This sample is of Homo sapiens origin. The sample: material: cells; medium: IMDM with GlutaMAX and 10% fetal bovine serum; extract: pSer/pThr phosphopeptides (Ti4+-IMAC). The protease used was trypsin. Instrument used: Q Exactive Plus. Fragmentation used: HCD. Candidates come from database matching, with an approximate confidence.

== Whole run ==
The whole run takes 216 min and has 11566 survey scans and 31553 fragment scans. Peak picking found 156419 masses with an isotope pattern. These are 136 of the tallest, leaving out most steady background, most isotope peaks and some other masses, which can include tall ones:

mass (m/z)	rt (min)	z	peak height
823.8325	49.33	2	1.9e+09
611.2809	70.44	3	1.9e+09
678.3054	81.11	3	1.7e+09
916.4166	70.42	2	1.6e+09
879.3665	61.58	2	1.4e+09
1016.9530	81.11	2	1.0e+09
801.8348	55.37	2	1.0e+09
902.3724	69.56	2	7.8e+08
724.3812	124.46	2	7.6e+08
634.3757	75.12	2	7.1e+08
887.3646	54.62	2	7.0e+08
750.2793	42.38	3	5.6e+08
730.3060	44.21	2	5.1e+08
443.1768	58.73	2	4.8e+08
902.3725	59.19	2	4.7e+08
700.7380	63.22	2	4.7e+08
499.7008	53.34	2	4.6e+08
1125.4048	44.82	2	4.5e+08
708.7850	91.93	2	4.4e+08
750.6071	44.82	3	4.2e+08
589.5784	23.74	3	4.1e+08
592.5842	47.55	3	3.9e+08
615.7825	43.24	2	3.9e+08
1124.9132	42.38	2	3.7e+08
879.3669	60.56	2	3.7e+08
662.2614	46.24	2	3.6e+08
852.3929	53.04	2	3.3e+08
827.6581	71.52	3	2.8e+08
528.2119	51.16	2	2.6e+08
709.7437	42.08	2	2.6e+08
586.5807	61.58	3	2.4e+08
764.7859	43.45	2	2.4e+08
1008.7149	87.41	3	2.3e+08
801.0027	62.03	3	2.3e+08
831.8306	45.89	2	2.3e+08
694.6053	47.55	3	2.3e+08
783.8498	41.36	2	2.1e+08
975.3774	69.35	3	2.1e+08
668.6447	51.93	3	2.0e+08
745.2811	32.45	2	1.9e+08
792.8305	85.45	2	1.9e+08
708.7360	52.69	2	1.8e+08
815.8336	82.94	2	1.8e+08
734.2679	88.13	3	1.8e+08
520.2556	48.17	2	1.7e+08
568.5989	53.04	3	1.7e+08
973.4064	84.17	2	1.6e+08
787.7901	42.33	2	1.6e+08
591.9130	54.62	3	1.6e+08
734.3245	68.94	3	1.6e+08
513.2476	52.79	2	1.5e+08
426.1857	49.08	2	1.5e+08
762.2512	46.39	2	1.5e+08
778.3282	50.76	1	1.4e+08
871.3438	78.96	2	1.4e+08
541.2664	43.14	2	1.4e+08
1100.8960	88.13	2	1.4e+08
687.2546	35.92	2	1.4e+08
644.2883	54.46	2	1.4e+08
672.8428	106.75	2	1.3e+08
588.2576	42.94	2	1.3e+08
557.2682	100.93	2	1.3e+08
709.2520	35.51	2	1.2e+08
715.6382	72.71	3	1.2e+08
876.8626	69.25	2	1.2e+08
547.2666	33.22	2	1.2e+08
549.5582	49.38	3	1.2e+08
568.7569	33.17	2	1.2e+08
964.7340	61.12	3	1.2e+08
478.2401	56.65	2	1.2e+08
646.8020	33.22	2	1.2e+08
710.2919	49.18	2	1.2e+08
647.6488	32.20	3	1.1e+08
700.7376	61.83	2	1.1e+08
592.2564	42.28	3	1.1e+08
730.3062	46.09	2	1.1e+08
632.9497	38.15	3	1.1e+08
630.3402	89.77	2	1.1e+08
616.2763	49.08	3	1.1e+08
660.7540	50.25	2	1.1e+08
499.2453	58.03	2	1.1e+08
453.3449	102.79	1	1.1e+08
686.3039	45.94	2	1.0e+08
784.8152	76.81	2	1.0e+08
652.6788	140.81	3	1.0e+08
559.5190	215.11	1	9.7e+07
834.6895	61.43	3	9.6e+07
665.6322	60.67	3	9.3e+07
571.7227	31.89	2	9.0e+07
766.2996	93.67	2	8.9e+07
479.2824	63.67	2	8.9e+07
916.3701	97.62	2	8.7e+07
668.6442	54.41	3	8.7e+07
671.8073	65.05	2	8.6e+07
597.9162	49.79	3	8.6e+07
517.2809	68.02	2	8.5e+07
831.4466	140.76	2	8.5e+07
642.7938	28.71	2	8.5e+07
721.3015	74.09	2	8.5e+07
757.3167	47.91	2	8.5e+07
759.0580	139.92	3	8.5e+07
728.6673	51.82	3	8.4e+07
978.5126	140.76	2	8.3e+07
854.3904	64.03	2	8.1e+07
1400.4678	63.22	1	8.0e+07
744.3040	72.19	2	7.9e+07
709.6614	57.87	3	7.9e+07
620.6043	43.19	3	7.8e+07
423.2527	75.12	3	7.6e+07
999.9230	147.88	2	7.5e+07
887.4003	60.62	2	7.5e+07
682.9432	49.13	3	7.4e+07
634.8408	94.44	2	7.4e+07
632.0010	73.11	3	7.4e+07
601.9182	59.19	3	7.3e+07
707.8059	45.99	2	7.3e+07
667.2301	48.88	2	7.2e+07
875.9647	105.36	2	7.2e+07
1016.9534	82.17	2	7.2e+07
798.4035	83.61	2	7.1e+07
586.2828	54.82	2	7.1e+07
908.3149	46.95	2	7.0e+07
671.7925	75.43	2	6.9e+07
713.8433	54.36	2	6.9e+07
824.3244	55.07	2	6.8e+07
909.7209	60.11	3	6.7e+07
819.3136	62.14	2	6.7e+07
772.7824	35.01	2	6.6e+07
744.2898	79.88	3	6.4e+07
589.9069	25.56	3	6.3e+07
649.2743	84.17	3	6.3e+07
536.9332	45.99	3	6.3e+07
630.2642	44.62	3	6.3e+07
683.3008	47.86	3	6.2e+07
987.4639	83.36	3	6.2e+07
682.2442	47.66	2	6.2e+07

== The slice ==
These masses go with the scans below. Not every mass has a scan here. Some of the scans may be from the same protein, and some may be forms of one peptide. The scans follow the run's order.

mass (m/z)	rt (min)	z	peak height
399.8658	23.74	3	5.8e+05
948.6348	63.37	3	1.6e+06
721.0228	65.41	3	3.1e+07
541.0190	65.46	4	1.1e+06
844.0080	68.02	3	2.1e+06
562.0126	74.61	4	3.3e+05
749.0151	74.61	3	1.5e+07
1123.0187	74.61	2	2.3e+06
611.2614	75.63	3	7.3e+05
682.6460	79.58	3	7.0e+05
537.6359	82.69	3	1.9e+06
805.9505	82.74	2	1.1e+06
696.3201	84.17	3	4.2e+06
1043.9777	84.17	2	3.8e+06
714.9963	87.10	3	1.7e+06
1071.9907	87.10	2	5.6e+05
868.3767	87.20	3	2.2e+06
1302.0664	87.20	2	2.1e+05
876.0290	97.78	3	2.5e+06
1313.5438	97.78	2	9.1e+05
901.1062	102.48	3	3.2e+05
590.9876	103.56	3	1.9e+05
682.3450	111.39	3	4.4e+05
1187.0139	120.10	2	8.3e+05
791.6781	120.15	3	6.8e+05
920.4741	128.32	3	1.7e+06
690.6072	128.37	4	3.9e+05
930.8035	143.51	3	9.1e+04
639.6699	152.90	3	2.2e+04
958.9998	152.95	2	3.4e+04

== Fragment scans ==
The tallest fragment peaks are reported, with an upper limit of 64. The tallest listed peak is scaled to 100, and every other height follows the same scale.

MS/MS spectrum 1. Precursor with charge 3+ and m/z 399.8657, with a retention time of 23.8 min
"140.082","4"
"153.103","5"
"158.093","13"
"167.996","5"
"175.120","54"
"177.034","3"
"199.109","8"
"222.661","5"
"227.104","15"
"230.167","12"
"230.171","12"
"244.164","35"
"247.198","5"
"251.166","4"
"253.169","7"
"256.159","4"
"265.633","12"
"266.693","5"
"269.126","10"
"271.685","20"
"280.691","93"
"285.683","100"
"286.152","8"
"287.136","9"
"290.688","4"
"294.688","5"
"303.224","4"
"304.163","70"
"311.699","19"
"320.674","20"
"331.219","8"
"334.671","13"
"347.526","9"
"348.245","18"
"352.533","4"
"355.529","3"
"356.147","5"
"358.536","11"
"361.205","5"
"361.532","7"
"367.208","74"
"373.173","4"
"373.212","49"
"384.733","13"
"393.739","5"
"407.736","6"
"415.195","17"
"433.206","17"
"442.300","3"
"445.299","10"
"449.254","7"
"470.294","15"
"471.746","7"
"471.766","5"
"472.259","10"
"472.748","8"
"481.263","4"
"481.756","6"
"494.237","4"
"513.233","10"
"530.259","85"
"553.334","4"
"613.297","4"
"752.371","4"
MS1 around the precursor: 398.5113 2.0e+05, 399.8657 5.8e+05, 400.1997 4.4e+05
Labelled peaks: 285.683 b3-H3PO4++ | 530.259 y4 | 367.208 prec-H3PO4+++ | 304.163 y2 | 175.120 y1 | 244.164 b2++ | 433.206 y3 | 415.195 y3-H2O | 227.104 int. PE | 470.294 b2-NH3 | 158.093 y1-NH3 | 334.671 b3++ | 230.171 tag ion | 265.633 y4++ | 513.233 y4-NH3 | 287.136 y2-NH3 | 199.109 int. PE-CO | 331.219 b1 | 286.152 y2-H2O | 356.147 int. PEE | 613.297 y5-H3PO4 | 303.224 a1
Possible sequences:
1) [TMT6plex]-TRT[Phospho]PEER, 99%

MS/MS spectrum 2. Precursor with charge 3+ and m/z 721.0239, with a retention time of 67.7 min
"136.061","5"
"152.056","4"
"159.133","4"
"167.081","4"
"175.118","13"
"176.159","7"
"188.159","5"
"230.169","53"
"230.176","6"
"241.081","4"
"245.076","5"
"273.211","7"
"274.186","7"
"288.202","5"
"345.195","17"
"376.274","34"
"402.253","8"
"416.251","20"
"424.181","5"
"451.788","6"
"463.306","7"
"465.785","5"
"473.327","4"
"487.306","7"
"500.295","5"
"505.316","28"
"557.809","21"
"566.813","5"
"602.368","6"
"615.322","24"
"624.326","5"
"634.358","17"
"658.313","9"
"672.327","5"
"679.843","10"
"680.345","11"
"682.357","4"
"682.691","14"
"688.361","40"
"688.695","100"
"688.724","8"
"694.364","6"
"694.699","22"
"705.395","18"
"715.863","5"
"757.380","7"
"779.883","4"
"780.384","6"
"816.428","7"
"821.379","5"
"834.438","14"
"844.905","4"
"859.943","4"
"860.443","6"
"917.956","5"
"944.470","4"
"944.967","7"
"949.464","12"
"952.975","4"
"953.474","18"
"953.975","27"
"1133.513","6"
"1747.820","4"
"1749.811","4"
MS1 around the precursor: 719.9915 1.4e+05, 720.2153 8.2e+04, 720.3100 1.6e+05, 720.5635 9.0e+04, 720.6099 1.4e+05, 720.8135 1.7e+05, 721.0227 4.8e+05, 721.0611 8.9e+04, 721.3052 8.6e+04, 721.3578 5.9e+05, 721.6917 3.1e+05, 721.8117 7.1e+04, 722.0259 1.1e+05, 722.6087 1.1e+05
Labelled peaks: 230.169 tag ion | 688.361 prec-H3PO4+++ | 376.274 y1 | 505.316 y2 | 615.322 b7-H3PO4++ | 557.809 b6-H3PO4++ | 416.251 b3++ | 705.395 y4 | 345.195 b1 | 634.358 y3 | 834.438 y5 | 949.464 y6 | 680.345 b8-H3PO4++ 13C | 679.843 b8-H3PO4++ | 816.428 y5-H2O | 487.306 y2-H2O | 860.443 y11-H3PO4++ 13C | 780.384 b10-H3PO4++ 13C | 1133.513 y8-H3PO4 | 500.295 b5-H3PO4++ | 465.785 b4++ | 779.883 b10-H3PO4++ | 859.943 y11-H3PO4++
Possible sequences:
1) [TMT6plex]-DK[TMT6plex]EVS[Phospho]DDEAEEK[TMT6plex], 99%

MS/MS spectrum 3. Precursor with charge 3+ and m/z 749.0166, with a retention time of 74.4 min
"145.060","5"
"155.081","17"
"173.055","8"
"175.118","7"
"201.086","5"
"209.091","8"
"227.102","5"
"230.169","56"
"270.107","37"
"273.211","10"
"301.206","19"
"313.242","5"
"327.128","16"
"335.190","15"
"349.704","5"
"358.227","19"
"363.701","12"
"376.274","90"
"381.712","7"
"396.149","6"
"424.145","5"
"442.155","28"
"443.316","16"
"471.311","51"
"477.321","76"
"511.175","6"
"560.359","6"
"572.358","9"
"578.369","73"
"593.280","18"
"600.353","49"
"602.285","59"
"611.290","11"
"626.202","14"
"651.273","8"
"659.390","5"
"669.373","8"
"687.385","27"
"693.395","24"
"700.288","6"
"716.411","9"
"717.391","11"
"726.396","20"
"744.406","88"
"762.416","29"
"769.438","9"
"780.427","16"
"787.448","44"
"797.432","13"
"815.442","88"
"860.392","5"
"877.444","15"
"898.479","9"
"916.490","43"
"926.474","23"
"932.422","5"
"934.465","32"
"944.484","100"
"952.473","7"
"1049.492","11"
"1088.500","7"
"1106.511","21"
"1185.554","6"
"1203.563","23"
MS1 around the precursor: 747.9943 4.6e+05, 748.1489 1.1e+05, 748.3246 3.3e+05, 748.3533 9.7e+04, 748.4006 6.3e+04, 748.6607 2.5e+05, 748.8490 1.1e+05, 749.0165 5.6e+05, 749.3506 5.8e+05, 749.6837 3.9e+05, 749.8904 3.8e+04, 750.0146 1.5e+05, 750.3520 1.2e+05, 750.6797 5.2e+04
Labelled peaks: 944.484 b8 | 376.274 y1 | 744.406 b6 | 815.442 b7 | 477.321 y2 | 578.369 y3 | 602.285 y10-H3PO4++ | 230.169 tag ion | 471.311 b3 | 600.353 b4 | 787.448 a7 | 916.490 a8 | 270.107 int. PGD | 934.465 y7-H3PO4 | 762.416 y5-H3PO4 | 442.155 int. PGDGD | 687.385 b5 | 693.395 y4 | 1203.563 y10-H3PO4 | 926.474 b8-H2O | 1106.511 y9-H3PO4 | 726.396 b6-H2O | 301.206 b1 | 358.227 b2 | 155.081 int. PG | 443.316 a3 | 327.128 int. PGDG | 877.444 y6-H3PO4 | 797.432 b7-H2O | 1049.492 y8-H3PO4 | 273.211 a1 | 572.358 a4 | 716.411 a6 | 669.373 b5-H2O | 651.273 y10++ | 209.091 int. EP-H2O | 173.055 int. GD | 381.712 y5-H3PO4++ | 560.359 y3-H2O | 860.392 y5 | 227.102 int. EP | 145.060 int. SG | 201.086 int. AE | 659.390 a5
Possible sequences:
1) [TMT6plex]-AGLESGAEPGDGDS[Phospho]DTTK[TMT6plex], 99%

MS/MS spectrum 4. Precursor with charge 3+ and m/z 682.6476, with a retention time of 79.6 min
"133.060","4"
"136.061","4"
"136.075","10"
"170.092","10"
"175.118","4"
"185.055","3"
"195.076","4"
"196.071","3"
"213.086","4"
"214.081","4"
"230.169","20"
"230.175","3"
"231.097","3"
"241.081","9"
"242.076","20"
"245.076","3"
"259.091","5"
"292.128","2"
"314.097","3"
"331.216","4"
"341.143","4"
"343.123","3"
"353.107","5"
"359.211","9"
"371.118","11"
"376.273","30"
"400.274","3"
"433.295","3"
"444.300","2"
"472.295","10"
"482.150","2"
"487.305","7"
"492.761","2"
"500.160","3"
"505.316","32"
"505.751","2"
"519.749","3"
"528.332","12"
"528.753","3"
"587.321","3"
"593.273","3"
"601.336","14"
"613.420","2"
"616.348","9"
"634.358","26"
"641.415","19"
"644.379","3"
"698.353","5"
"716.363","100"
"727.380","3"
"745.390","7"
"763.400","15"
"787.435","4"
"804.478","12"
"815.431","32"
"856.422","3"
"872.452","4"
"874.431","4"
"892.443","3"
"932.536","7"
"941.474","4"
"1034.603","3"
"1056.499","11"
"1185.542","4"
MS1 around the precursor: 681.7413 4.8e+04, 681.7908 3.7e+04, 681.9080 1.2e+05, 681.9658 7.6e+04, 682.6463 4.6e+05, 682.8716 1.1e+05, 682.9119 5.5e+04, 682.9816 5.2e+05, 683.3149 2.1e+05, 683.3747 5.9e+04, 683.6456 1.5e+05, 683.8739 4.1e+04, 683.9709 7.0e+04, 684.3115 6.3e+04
Labelled peaks: 716.363 b4 | 505.316 y2 | 815.431 b5 | 376.273 y1 | 634.358 y3 | 230.169 tag ion | 763.400 y4 | 601.336 b3 | 1056.499 b8-H3PO4 | 472.295 b2 | 241.081 int. EE-H2O | 616.348 y3-H2O | 359.211 b1 | 745.390 y4-H2O | 487.305 y2-H2O | 698.353 b4-H2O | 259.091 int. EE | 331.216 a1 | 872.452 b6 | 787.435 a5 | 874.431 y5-H2O | 1185.542 b9-H3PO4 | 941.474 b7-H3PO4 | 892.443 y5 | 231.097 int. EE-CO | 245.076 int. ED | 444.300 a2
Possible sequences:
1) [TMT6plex]-EIEDVGS[Phospho]DEEEEK[TMT6plex], 99%

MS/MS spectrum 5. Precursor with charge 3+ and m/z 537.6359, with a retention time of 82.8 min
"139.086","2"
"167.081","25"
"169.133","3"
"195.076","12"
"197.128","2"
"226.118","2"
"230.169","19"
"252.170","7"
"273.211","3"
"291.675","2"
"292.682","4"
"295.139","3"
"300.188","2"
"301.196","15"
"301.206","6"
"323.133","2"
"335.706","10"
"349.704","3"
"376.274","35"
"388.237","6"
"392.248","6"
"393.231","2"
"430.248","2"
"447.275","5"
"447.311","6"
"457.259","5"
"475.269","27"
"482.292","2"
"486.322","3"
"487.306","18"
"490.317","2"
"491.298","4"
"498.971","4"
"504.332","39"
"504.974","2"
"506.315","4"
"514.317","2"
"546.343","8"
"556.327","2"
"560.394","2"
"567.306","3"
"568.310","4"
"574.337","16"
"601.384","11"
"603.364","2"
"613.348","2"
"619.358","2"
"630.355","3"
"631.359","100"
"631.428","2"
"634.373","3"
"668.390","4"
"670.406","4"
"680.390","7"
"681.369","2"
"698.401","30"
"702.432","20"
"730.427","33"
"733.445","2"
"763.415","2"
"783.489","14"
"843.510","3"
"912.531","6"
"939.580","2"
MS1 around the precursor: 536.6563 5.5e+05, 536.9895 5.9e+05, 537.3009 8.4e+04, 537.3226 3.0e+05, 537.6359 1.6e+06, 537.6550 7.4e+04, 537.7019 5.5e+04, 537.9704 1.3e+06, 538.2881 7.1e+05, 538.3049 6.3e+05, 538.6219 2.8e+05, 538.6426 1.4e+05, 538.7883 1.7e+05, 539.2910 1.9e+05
Labelled peaks: 631.359 b5 | 504.332 y2 | 376.274 y1 | 730.427 b6 | 475.269 b3 | 702.432 a6 | 230.169 tag ion | 487.306 y2-NH3 | 574.337 b4 | 301.196 y3++ | 783.489 y5-H3PO4 | 601.384 y3 | 335.706 y4-H3PO4++ | 546.343 a4 | 392.248 y5-H3PO4++ | 912.531 b8-H3PO4 | 388.237 b2 | 301.206 b1 | 447.275 a3 | 457.259 b3-H2O | 670.406 y4-H3PO4 | 292.682 y3-NH3++ | 486.322 y2-H2O | 273.211 a1 | 843.510 b7 | 939.580 y7-H3PO4 | 556.327 b4-H2O | 603.364 a5 | 226.118 int. PQ | 613.348 b5-H2O | 504.974 prec-H3PO4+++
Possible sequences:
1) [TMT6plex]-ASSVGVLS[Phospho]PQK[TMT6plex], 99%
Probably mixed in: [TMT6plex]-YIQESQALAK[TMT6plex] [z=3] - 447.311 y2 | 506.315 b2 | 560.394 y3 | 631.428 y4 | 634.373 b3 | 763.415 b4

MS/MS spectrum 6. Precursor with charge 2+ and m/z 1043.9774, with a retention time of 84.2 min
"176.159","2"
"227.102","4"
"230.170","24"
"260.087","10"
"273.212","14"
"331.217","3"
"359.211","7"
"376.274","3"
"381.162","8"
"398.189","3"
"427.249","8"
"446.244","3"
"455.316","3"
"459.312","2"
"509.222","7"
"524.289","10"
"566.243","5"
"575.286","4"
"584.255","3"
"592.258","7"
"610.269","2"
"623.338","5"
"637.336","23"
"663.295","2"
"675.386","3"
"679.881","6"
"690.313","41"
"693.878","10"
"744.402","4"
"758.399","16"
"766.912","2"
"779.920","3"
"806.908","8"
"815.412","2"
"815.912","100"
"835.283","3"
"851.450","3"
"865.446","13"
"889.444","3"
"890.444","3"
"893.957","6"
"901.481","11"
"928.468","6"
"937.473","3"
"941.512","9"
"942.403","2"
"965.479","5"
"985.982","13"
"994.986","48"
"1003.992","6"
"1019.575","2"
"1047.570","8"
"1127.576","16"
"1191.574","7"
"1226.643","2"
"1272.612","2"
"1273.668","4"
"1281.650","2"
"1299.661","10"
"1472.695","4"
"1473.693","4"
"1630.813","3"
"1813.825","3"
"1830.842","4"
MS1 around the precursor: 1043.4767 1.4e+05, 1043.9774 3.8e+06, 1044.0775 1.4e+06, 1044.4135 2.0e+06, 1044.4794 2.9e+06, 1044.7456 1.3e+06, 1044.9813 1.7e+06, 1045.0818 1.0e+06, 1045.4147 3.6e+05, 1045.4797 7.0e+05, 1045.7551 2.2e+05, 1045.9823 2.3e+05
Labelled peaks: 815.912 b10++ | 994.986 prec-H3PO4++ | 690.313 b4 | 230.170 tag ion | 637.336 b7++ | 758.399 b9++ | 865.446 b11++ | 1299.661 y10-H3PO4 | 260.087 y3-H3PO4 | 693.878 b8++ | 806.908 b10-H2O++ | 1047.570 b5 | 359.211 b1 | 893.957 b12++ | 928.468 b13-H3PO4++ | 575.286 b3 | 227.102 int. PE | 1273.668 b7 | 331.217 a1 | 1630.813 b10 | 455.316 int. K[TMT6plex]P | 446.244 b2 | 584.255 int. PEIED | 942.403 y9-H3PO4 | 1019.575 a5
Possible sequences:
1) [TMT6plex]-ESEDK[TMT6plex]PEIEDVGS[Phospho]D, 99%

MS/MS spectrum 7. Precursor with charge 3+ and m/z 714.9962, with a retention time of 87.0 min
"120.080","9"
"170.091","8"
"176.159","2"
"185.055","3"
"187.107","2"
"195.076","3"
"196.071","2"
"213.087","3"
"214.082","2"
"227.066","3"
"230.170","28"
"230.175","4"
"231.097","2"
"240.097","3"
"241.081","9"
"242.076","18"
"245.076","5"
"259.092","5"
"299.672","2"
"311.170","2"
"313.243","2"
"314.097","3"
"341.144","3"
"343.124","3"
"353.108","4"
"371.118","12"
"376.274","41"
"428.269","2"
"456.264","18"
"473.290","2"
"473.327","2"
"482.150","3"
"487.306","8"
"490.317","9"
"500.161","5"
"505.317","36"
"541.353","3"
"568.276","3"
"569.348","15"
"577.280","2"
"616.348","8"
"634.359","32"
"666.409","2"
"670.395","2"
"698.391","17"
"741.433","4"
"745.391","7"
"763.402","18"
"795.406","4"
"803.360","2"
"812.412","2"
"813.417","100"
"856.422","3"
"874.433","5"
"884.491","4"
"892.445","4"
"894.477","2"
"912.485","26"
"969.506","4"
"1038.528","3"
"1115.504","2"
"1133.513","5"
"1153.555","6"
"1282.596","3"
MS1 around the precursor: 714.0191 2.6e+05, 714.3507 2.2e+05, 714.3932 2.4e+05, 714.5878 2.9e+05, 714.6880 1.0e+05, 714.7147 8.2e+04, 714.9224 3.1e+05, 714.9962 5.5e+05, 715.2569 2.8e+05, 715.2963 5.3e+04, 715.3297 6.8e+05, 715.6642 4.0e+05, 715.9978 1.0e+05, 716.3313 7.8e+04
Compared with scan 4, the neutral mass is about 97.05 Da heavier. Recurring here: scan 4's y1, y2, y3, y4 and y5. Moved by the same mass: scan 4's b1 to 456.264 (b2 here), b2 to 569.348 (b3 here), b3 to 698.391 (b4 here), b4 to 813.417 (b5 here), b5 to 912.485 (b6 here).
Labelled peaks: 813.417 b5 | 376.274 y1 | 505.317 y2 | 634.359 y3 | 230.170 tag ion | 912.485 b6 | 456.264 b2 | 763.402 y4 | 698.391 b4 | 569.348 b3 | 241.081 int. EE-H2O | 616.348 y3-H2O | 487.306 y2-H2O | 745.391 y4-H2O | 1153.555 b9-H3PO4 | 245.076 int. ED | 874.433 y5-H2O | 259.092 int. EE | 1133.513 y8-H3PO4 | 892.445 y5 | 795.406 b5-H2O | 969.506 b7 | 884.491 a6 | 541.353 a3 | 227.066 int. ED-H2O | 1038.528 b8-H3PO4 | 1282.596 b10-H3PO4 | 670.395 a4 | 231.097 int. EE-CO | 894.477 b6-H2O | 428.269 a2
Possible sequences:
1) [TMT6plex]-PEIEDVGS[Phospho]DEEEEK[TMT6plex], 99%

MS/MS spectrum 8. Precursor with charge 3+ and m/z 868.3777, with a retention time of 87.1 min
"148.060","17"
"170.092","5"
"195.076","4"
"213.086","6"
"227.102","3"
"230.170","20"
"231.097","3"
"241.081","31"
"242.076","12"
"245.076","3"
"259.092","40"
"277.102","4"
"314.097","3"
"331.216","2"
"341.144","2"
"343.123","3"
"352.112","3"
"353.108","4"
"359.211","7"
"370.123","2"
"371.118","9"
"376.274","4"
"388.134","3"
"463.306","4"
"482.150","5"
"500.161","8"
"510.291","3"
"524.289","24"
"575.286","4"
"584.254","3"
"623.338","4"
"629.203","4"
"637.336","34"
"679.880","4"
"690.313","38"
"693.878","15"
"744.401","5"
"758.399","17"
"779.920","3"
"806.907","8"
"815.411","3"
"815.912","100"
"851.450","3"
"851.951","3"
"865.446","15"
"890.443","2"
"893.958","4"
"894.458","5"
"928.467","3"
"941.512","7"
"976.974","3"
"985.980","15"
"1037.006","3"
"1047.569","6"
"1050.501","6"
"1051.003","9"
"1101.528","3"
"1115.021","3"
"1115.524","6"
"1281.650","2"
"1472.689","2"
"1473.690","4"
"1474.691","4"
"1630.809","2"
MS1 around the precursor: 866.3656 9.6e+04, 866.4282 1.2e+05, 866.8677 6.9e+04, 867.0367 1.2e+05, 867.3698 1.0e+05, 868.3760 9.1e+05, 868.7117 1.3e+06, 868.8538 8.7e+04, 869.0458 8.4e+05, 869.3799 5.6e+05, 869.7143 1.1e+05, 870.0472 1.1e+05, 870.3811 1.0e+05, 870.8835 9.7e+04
Compared with scan 6, the neutral mass is about 516.17 Da heavier. Recurring here: that scan's b5, b7++, b8++, b9++, b10, b10++, b11++ and b12++.
Labelled peaks: 815.912 b10++ | 259.092 y2-H2O | 690.313 b4 | 637.336 b7++ | 524.289 b5++ | 230.170 tag ion | 148.060 y1 | 758.399 b9++ | 693.878 b8++ | 865.446 b11++ | 985.980 b14-H3PO4++ | 1051.003 b15-H3PO4++ 13C | 806.907 b10-H2O++ | 359.211 b1 | 1050.501 b15-H3PO4++ | 1115.524 b16-H3PO4++ 13C | 1047.569 b5 | 894.458 b12++ 13C | 277.102 y2 | 893.958 b12++ | 575.286 b3 | 928.467 b13-H3PO4++ | 245.076 int. ED | 388.134 y3-H2O | 584.254 int. PEIED | 227.102 int. PE | 1115.021 b16-H3PO4++ | 331.216 a1 | 1630.809 b10
Possible sequences:
1) [TMT6plex]-ESEDK[TMT6plex]PEIEDVGS[Phospho]DEEEE, 99%

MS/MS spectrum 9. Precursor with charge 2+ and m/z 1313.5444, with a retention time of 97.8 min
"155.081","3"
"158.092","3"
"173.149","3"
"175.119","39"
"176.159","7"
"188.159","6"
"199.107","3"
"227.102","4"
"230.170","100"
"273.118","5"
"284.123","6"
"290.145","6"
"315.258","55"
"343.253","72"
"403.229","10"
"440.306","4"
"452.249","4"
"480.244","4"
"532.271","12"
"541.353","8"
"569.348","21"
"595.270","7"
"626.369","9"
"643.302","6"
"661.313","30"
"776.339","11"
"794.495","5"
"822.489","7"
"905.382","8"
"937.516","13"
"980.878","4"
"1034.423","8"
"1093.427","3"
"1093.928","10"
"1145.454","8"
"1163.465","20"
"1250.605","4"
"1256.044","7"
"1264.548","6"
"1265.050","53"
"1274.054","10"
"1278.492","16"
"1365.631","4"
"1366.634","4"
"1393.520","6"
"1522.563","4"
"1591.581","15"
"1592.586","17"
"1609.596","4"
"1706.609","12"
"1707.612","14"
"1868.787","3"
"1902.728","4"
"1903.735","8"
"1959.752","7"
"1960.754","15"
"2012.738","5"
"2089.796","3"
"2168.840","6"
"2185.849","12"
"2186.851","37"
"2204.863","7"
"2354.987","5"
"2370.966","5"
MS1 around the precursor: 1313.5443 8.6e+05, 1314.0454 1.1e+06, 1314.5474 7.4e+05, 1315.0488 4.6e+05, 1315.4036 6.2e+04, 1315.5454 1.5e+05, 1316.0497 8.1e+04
Labelled peaks: 230.170 tag ion | 343.253 b1 | 315.258 a1 | 175.119 y1 | 661.313 y5 | 569.348 b3 | 1163.465 y9 | 1592.586 y13-H3PO4 13C | 1278.492 y10 | 1591.581 y13-H3PO4 | 1960.754 y17-H3PO4 13C | 1707.612 y14-H3PO4 13C | 937.516 b7 | 1706.609 y14-H3PO4 | 532.271 y4 | 2185.849 y19-H3PO4 | 776.339 y6 | 403.229 y3 | 626.369 b4 | 905.382 y7 | 1145.454 y9-H2O | 1034.423 y8 | 1903.735 y16-H3PO4 13C | 541.353 a3 | 822.489 b6 | 1959.752 y17-H3PO4 | 595.270 int. PEGPVD | 1393.520 y11 | 284.123 int. PEG | 643.302 y5-H2O | 1264.548 prec-H3PO4++ | 290.145 y2 | 273.118 y2-NH3 | 794.495 a6 | 1902.728 y16-H3PO4 | 480.244 int. PEGPV | 227.102 int. PE | 1366.634 b11-H3PO4 13C | 1365.631 b11-H3PO4 | 440.306 b2 | 1250.605 b10-H3PO4 | 1522.563 y12 | 158.092 y1-NH3 | 155.081 int. GP | 199.107 int. PE-CO | 1093.427 y19-H3PO4++
Possible sequences:
1) [TMT6plex]-LPEGPVDS[Phospho]EDDEEEDEEIDR, 99%

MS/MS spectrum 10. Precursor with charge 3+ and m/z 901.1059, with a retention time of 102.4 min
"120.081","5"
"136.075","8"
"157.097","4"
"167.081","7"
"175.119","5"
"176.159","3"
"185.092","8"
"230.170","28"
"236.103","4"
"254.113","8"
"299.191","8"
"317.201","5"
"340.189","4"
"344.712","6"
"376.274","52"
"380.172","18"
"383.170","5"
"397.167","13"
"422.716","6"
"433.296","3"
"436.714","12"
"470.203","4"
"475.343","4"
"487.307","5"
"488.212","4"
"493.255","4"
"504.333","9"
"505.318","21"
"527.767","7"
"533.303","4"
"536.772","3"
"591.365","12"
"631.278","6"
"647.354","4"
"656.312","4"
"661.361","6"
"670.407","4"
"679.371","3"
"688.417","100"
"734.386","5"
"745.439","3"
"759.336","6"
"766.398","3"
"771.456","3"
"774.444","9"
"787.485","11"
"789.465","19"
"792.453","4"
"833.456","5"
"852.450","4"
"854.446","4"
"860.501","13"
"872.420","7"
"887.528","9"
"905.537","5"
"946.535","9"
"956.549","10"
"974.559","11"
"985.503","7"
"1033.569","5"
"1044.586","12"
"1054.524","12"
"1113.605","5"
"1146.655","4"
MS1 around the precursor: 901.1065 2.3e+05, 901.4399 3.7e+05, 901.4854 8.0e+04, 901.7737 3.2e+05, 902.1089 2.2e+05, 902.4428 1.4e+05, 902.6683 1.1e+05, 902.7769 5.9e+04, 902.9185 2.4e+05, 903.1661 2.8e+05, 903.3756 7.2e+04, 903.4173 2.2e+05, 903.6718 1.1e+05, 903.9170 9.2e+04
Labelled peaks: 688.417 y4 | 376.274 y1 | 230.170 tag ion | 789.465 y5 | 380.172 b4++ | 860.501 y6 | 397.167 b1 | 1044.586 y8 | 1054.524 b7-H2O | 591.365 y3 | 436.714 b5++ | 974.559 b7-H3PO4 | 887.528 b6-H3PO4 | 504.333 y2 | 774.444 b5-H3PO4 | 185.092 int. SP | 167.081 int. SP-H2O | 985.503 b6 | 527.767 b7-H2O++ | 872.420 b5 | 759.336 b4 | 631.278 b3 | 661.361 b4-H3PO4 | 344.712 y4++ | 1113.605 y9-H3PO4 | 120.081 Imm-F | 487.307 y2-NH3 | 533.303 b3-H3PO4 | 157.097 int. SP-CO | 670.407 y4-H2O | 493.255 b6++ | 766.398 y13-H3PO4++ | 771.456 y5-H2O | 536.772 b7++
Possible sequences:
1) [TMT6plex]-S[Phospho]PHQLLSPSSFS[Phospho]PSATPSQK[TMT6plex], 85%

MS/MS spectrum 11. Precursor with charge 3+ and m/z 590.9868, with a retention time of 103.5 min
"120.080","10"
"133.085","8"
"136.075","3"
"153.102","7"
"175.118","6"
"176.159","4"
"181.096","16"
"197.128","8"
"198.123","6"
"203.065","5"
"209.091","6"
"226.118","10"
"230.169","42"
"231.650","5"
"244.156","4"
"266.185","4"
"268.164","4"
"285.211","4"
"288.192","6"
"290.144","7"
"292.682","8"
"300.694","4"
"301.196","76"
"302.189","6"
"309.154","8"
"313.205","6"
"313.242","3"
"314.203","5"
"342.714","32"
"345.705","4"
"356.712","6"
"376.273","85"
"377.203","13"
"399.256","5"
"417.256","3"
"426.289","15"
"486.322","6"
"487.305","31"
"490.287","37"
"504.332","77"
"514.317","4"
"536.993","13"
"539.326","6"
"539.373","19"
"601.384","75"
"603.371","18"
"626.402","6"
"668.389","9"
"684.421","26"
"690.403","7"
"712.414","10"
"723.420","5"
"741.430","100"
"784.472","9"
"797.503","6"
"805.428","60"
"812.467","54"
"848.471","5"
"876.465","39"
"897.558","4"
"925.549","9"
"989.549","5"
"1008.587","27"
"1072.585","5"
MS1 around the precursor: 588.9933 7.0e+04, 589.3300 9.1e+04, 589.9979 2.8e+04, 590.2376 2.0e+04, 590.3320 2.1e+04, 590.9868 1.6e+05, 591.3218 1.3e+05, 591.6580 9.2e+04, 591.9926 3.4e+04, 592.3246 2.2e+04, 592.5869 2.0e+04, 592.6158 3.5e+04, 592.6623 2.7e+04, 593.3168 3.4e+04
Labelled peaks: 741.430 b5-CH4SO | 376.273 y1 | 504.332 y2 | 301.196 y3++ | 601.384 y3 | 805.428 b5 | 812.467 b6-CH4SO | 230.169 tag ion | 876.465 b6 | 490.287 b2 | 342.714 y4-H3PO4++ | 487.305 y2-NH3 | 684.421 y4-H3PO4 | 539.373 b3-CH4SO | 603.371 b3 | 426.289 b2-CH4SO | 377.203 b1 | 226.118 int. PQ | 925.549 b7-CH4SO | 292.682 y3-NH3++ | 690.403 b4 | 626.402 b4-CH4SO | 486.322 y2-H2O | 198.123 int. PQ-CO | 797.503 y5-H3PO4 | 314.203 int. LLS | 399.256 y5-H3PO4++ | 203.065 int. SD | 1072.585 b8-H3PO4 | 989.549 b7 | 848.471 a6 | 244.156 y2-NH3++
Possible sequences:
1) [TMT6plex]-M[Oxidation]LLSDALT[Phospho]PQK[TMT6plex], 99%

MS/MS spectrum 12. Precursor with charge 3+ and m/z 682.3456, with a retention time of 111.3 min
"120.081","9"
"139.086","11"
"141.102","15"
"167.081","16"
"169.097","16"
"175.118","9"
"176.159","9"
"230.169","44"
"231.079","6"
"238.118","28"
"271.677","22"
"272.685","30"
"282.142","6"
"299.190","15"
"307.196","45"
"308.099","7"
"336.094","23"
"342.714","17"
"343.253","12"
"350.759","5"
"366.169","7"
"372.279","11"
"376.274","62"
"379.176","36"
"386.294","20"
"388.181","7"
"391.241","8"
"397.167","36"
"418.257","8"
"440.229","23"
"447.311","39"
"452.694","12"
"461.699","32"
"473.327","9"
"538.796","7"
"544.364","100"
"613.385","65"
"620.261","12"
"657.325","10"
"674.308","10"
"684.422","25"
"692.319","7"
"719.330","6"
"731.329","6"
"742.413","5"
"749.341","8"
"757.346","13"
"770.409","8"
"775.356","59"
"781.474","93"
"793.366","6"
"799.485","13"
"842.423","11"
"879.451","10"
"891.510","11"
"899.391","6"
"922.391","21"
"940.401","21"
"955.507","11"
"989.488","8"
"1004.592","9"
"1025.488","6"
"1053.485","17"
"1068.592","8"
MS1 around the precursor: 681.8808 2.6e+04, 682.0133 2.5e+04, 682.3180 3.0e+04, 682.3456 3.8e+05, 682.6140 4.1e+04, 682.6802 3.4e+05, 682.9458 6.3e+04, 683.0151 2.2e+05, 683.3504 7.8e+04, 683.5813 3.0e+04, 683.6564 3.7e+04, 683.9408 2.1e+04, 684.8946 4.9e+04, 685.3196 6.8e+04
Labelled peaks: 544.364 y3 | 781.474 y6-H3PO4 | 613.385 y4-H3PO4 | 376.274 y1 | 775.356 b5-H2O | 307.196 y4-H3PO4++ | 230.169 tag ion | 447.311 y2 | 397.167 b1 | 272.685 y3++ | 684.422 y5-H3PO4 | 336.094 int. PAS[Phospho] | 440.229 y6++ | 940.401 b6 | 922.391 b6-H2O | 1053.485 b7 | 342.714 y5-H3PO4++ | 169.097 int. PA | 141.102 int. PA-CO | 842.423 b6-H3PO4 | 955.507 b7-H3PO4 | 657.325 int. PPTTM[Oxidation]L | 879.451 y6 | 674.308 b4-H2O | 989.488 b7-CH4SO | 391.241 y6-H3PO4++ | 1068.592 b8-H3PO4 | 692.319 b4 | 793.366 b5 | 1025.488 a7
Possible sequences:
1) [TMT6plex]-S[Phospho]PPTTM[Oxidation]LLPAS[Phospho]PAK[TMT6plex], 99%

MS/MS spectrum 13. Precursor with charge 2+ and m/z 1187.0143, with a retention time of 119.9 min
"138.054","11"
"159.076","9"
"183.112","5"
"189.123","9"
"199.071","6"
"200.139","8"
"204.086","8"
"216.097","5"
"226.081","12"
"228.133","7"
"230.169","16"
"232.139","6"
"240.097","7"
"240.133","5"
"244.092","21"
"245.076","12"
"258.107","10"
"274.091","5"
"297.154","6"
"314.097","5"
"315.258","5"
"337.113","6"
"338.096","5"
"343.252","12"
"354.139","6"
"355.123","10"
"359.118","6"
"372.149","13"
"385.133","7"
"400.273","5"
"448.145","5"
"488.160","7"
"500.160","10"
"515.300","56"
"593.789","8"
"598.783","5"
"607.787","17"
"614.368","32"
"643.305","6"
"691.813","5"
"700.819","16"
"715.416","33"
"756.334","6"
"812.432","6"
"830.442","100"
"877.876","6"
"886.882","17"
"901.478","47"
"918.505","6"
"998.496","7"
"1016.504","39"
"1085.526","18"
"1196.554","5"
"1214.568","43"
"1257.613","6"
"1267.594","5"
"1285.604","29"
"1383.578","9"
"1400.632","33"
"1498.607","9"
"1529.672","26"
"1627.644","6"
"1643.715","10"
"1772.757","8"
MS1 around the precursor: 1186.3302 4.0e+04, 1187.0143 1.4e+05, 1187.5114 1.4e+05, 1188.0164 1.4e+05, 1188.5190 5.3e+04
Labelled peaks: 830.442 b6 | 515.300 b3 | 901.478 b7 | 1214.568 b10-H3PO4 | 1016.504 b8 | 1400.632 b12-H3PO4 | 715.416 b5 | 614.368 b4 | 1285.604 b11-H3PO4 | 1529.672 b13-H3PO4 | 244.092 int. EN | 1085.526 b9-H3PO4 | 230.169 tag ion | 372.149 int. NEQ | 226.081 int. EN-H2O | 343.252 b1 | 245.076 int. DE | 258.107 int. EQ | 1643.715 b14-H3PO4 | 1383.578 b11 | 159.076 int. SA | 189.123 y2 | 1498.607 b12 | 1772.757 b15-H3PO4 | 200.139 int. QV-CO | 488.160 int. DENE | 240.097 int. EQ-H2O | 998.496 b8-H2O | 228.133 int. QV | 359.118 int. DEN | 812.432 b6-H2O | 1627.644 b13 | 354.139 int. NEQ-H2O | 216.097 int. EN-CO | 400.273 b2 | 315.258 a1
Possible sequences:
1) [TMT6plex]-LGDVTDADS[Phospho]EADENEQVSAV, 99%

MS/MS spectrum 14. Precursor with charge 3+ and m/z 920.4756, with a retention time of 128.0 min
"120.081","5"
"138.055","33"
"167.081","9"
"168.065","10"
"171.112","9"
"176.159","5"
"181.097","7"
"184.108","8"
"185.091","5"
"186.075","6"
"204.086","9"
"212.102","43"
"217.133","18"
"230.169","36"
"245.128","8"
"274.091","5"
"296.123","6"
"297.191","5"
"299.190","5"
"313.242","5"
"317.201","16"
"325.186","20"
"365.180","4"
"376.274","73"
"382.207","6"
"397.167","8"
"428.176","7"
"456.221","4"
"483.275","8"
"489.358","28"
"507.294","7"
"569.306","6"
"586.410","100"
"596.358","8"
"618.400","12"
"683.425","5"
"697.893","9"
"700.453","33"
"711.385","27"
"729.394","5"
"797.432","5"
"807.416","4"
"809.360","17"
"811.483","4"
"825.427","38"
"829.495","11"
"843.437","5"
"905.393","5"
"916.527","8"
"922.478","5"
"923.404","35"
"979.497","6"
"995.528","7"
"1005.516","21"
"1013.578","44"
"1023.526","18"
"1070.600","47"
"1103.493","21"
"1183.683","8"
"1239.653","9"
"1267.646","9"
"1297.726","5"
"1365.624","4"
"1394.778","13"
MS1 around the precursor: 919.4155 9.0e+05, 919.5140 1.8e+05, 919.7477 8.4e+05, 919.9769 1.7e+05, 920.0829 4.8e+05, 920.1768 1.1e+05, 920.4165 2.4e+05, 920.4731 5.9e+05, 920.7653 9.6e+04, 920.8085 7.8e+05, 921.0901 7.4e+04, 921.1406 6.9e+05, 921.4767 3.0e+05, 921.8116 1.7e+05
Labelled peaks: 586.410 y3 | 376.274 y1 | 1070.600 y8 | 1013.578 y7 | 212.102 int. NP | 825.427 b6-H3PO4 | 230.169 tag ion | 923.404 b6 | 700.453 y4 | 489.358 y2 | 711.385 b5-H3PO4 | 1103.493 b8-H2O | 325.186 int. PNL | 1023.526 b8-H3PO4 | 217.133 int. PF-CO | 809.360 b5 | 317.201 b1 | 1394.778 y11 | 829.495 y5 | 171.112 int. LG | 167.081 int. PS-H2O | 697.893 y11++ | 1267.646 b10-H3PO4 | 1183.683 y9 | 483.275 b3-H3PO4 | 596.358 b4-H3PO4 | 245.128 int. PF | 184.108 int. NP-CO | 916.527 y6 | 428.176 int. DNPT | 507.294 y7++ | 569.306 int. PFPNL | 382.207 int. PNLG | 922.478 b7-H3PO4 | 683.425 y4-NH3 | 905.393 b6-H2O | 185.091 int. PS | 120.081 Imm-F | 1297.726 y10 | 456.221 int. PFPN | 1365.624 b10 | 811.483 y5-H2O
Possible sequences:
1) [TMT6plex]-SPS[Phospho]LDNPTPFPNLGPSENPLK[TMT6plex], 70%
2) [TMT6plex]-S[Phospho]PSLDNPTPFPNLGPSENPLK[TMT6plex], 25%
Localization is not certain.

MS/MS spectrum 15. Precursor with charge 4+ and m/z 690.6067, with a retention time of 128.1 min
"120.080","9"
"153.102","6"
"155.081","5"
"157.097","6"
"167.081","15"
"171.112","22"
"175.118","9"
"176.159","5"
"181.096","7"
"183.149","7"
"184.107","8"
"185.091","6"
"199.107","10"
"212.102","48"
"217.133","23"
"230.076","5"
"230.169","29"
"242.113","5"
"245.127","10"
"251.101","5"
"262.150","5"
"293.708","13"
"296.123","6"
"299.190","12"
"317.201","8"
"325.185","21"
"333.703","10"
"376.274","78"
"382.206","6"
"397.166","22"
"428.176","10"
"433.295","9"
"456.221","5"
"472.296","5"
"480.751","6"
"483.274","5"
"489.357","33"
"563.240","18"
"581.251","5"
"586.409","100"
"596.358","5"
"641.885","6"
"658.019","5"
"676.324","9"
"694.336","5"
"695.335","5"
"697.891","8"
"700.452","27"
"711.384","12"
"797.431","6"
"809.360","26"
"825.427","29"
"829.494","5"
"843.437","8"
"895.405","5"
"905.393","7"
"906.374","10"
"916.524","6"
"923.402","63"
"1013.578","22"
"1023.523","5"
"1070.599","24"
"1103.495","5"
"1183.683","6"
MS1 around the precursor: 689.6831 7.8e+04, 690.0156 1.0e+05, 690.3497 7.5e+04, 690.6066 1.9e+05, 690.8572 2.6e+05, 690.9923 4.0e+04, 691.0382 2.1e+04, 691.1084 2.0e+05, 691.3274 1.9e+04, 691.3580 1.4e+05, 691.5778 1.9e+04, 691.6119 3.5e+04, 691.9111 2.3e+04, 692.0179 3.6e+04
Labelled peaks: 586.409 y3 | 376.274 y1 | 923.402 b6 | 212.102 int. NP | 489.357 y2 | 230.169 tag ion | 825.427 b6-H3PO4 | 700.452 y4 | 809.360 b5 | 1070.599 y8 | 217.133 int. PF-CO | 1013.578 y7 | 397.166 b1 | 171.112 int. LG | 325.185 int. PNL | 563.240 b3-H2O | 167.081 int. PS-H2O | 293.708 y3++ | 711.384 b5-H3PO4 | 906.374 b6-NH3 | 245.127 int. PF | 199.107 int. PT | 428.176 int. DNPT | 676.324 b4-H2O | 120.080 Imm-F | 184.107 int. NP-CO | 697.891 y11++ | 905.393 b6-H2O | 181.096 int. PT-H2O | 185.091 int. PS | 157.097 int. PS-CO | 1183.683 y9 | 916.524 y6 | 382.206 int. PNLG | 1023.523 b8-H3PO4 | 581.251 b3 | 596.358 b4-H3PO4 | 456.221 int. PFPN | 1103.495 b8-H2O | 895.405 a6 | 155.081 int. GP | 242.113 int. GPS | 483.274 b3-H3PO4 | 230.076 int. DN | 829.494 y5 | 694.336 b4
Possible sequences:
1) [TMT6plex]-S[Phospho]PSLDNPTPFPNLGPSENPLK[TMT6plex], 99%

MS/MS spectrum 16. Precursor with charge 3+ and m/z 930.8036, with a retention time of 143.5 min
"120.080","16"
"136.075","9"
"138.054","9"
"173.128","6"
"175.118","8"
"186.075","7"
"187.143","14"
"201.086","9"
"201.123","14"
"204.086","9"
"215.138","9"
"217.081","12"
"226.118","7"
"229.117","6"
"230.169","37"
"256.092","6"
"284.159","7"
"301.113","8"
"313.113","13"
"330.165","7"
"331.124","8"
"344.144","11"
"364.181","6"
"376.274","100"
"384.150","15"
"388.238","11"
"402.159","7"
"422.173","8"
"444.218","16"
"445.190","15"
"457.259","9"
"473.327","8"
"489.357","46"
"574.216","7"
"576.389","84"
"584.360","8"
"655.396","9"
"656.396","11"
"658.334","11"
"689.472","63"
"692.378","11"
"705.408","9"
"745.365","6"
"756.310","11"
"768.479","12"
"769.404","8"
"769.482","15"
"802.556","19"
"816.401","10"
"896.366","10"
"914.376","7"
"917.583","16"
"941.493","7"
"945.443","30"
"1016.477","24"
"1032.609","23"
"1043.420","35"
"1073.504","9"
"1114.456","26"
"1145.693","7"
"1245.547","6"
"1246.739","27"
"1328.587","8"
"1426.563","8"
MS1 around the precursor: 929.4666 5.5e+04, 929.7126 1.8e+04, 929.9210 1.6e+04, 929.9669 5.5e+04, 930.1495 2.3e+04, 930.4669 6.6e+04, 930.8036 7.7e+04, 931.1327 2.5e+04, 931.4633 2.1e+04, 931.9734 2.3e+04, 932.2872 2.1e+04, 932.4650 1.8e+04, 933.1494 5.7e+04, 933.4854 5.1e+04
Labelled peaks: 376.274 y1 | 576.389 y3 | 689.472 y4 | 489.357 y2 | 230.169 tag ion | 1043.420 b8 | 945.443 b8-H3PO4 | 1246.739 y9 | 1114.456 b9 | 1016.477 b9-H3PO4 | 1032.609 y7 | 802.556 y5 | 917.583 y6 | 445.190 int. TLDD | 187.143 int. TL-CO | 201.123 int. TV | 217.081 int. DT | 344.144 int. LDD | 658.334 b5-H3PO4 | 388.238 b2 | 756.310 b5 | 896.366 b7-H2O | 816.401 b7-H3PO4 | 215.138 int. TL | 457.259 b3-H3PO4 | 1073.504 b10-H3PO4 | 201.086 int. AE | 301.113 int. AGGD | 1426.563 b13-H2O | 331.124 int. GGDT | 330.165 int. TLD | 914.376 b7 | 402.159 int. NSAE | 1145.693 y8 | 229.117 int. LD | 1245.547 b12-H3PO4 | 745.365 b6-H3PO4 | 173.128 int. TV-CO
Possible sequences:
1) [TMT6plex]-SAS[Phospho]SNSAEAGGDTVTLDDILSLK[TMT6plex] at M+1, 75%
2) [TMT6plex]-SASS[Phospho]NSAEAGGDTVTLDDILSLK[TMT6plex] at M+1, 25%
Localization is not certain.

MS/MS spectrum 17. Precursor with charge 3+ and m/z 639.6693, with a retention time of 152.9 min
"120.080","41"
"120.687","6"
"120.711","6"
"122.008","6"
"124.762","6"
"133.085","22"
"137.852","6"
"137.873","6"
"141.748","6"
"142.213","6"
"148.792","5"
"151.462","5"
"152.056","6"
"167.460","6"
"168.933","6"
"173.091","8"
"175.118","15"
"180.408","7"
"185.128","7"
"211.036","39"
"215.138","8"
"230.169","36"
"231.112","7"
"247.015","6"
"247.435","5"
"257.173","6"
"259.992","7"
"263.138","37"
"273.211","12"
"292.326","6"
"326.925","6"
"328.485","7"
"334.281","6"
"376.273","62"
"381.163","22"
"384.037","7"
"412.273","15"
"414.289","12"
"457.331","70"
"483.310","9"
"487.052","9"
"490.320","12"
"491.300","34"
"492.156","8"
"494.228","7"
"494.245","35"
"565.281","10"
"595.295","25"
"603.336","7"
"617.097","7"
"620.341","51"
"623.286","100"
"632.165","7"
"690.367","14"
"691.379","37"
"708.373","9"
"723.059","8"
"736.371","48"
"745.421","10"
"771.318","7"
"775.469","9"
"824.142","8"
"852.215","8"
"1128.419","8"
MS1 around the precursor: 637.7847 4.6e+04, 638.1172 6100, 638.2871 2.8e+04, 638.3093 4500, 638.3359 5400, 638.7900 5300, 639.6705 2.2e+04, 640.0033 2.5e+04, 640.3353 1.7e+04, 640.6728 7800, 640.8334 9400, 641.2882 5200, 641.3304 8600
Labelled peaks: 623.286 b3 | 376.273 y1 | 620.341 y3 | 736.371 b4 | 120.080 Imm-F | 691.379 y4 | 230.169 tag ion | 494.245 b2 | 491.300 y2 | 595.295 a3 | 381.163 b1 | 708.373 a4 | 185.128 int. LA
Possible sequences:
1) [TMT6plex]-C[Trioxidation]LELFTELAEDK[TMT6plex], 90%

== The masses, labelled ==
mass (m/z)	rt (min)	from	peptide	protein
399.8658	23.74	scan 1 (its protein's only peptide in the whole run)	[TMT6plex]-TRT[Phospho]PEER	APBA2 (rests on one peptide)
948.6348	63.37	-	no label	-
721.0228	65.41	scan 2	[TMT6plex]-DK[TMT6plex]EVS[Phospho]DDEAEEK[TMT6plex]	HSP90AA1
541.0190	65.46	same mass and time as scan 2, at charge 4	[TMT6plex]-DK[TMT6plex]EVS[Phospho]DDEAEEK[TMT6plex]	HSP90AA1
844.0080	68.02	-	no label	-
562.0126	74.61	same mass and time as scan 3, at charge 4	[TMT6plex]-AGLESGAEPGDGDS[Phospho]DTTK[TMT6plex]	DKC1
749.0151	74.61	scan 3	[TMT6plex]-AGLESGAEPGDGDS[Phospho]DTTK[TMT6plex]	DKC1
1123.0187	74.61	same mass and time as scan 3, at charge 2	[TMT6plex]-AGLESGAEPGDGDS[Phospho]DTTK[TMT6plex]	DKC1
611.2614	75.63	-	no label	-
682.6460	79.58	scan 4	[TMT6plex]-EIEDVGS[Phospho]DEEEEK[TMT6plex]	HSP90AA1 (or a close relative)
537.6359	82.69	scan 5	[TMT6plex]-ASSVGVLS[Phospho]PQK[TMT6plex]	HMGXB4
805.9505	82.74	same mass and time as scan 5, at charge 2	[TMT6plex]-ASSVGVLS[Phospho]PQK[TMT6plex]	HMGXB4
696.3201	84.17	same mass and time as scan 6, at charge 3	[TMT6plex]-ESEDK[TMT6plex]PEIEDVGS[Phospho]D	HSP90AA1
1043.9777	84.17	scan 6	[TMT6plex]-ESEDK[TMT6plex]PEIEDVGS[Phospho]D	HSP90AA1
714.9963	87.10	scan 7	[TMT6plex]-PEIEDVGS[Phospho]DEEEEK[TMT6plex]	HSP90AA1 (or a close relative)
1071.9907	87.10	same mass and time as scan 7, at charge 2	[TMT6plex]-PEIEDVGS[Phospho]DEEEEK[TMT6plex]	HSP90AA1 (or a close relative)
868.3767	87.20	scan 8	[TMT6plex]-ESEDK[TMT6plex]PEIEDVGS[Phospho]DEEEE	HSP90AA1
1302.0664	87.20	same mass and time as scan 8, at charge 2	[TMT6plex]-ESEDK[TMT6plex]PEIEDVGS[Phospho]DEEEE	HSP90AA1
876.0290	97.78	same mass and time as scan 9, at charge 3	[TMT6plex]-LPEGPVDS[Phospho]EDDEEEDEEIDR	RAPGEF6
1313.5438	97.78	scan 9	[TMT6plex]-LPEGPVDS[Phospho]EDDEEEDEEIDR	RAPGEF6
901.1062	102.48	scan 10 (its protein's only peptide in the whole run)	[TMT6plex]-S[Phospho]PHQLLSPSSFS[Phospho]PSATPSQK[TMT6plex]	POLA2 (rests on one peptide)
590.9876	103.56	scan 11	[TMT6plex]-M[Oxidation]LLSDALT[Phospho]PQK[TMT6plex]	TCF20
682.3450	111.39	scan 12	[TMT6plex]-S[Phospho]PPTTM[Oxidation]LLPAS[Phospho]PAK[TMT6plex]	HMGXB4
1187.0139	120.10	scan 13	[TMT6plex]-LGDVTDADS[Phospho]EADENEQVSAV	RAPGEF6
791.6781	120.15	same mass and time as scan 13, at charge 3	[TMT6plex]-LGDVTDADS[Phospho]EADENEQVSAV	RAPGEF6
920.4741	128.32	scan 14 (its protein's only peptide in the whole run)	[TMT6plex]-SPS[Phospho]LDNPTPFPNLGPSENPLK[TMT6plex] (site uncertain)	IRF3 (rests on one peptide)
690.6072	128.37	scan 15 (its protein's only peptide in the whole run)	[TMT6plex]-S[Phospho]PSLDNPTPFPNLGPSENPLK[TMT6plex]	IRF3 (rests on one peptide)
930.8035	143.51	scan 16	[TMT6plex]-SAS[Phospho]SNSAEAGGDTVTLDDILSLK[TMT6plex] at M+1 (site uncertain)	TCF20
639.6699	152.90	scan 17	[TMT6plex]-C[Trioxidation]LELFTELAEDK[TMT6plex]	HSP90AA1
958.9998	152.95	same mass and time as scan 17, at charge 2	[TMT6plex]-C[Trioxidation]LELFTELAEDK[TMT6plex]	HSP90AA1

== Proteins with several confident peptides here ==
- Scans 2, 4, 6, 7, 8 and 17: 6 peptides of Heat shock protein HSP 90-alpha (HSP90AA1, P07900). These scans cover residues 227-238, 251-269 and 420-431 of its 732 residues. 2 of the peptides could also come from a close relative.
- Scans 5 and 12: 2 peptides of HMG domain-containing protein 4 (HMGXB4, Q9UGU5). These scans cover residues 490-500 and 502-515 of its 601 residues.
- Scans 9 and 13: 2 peptides of Rap guanine nucleotide exchange factor 6 (RAPGEF6, Q8TEU7). These scans cover residues 223-242 and 1582-1601 of its 1601 residues.
- Scans 11 and 16: 2 peptides of Transcription factor 20 (TCF20, Q9UGU0). These scans cover residues 473-483 and 1367-1389 of its 1960 residues.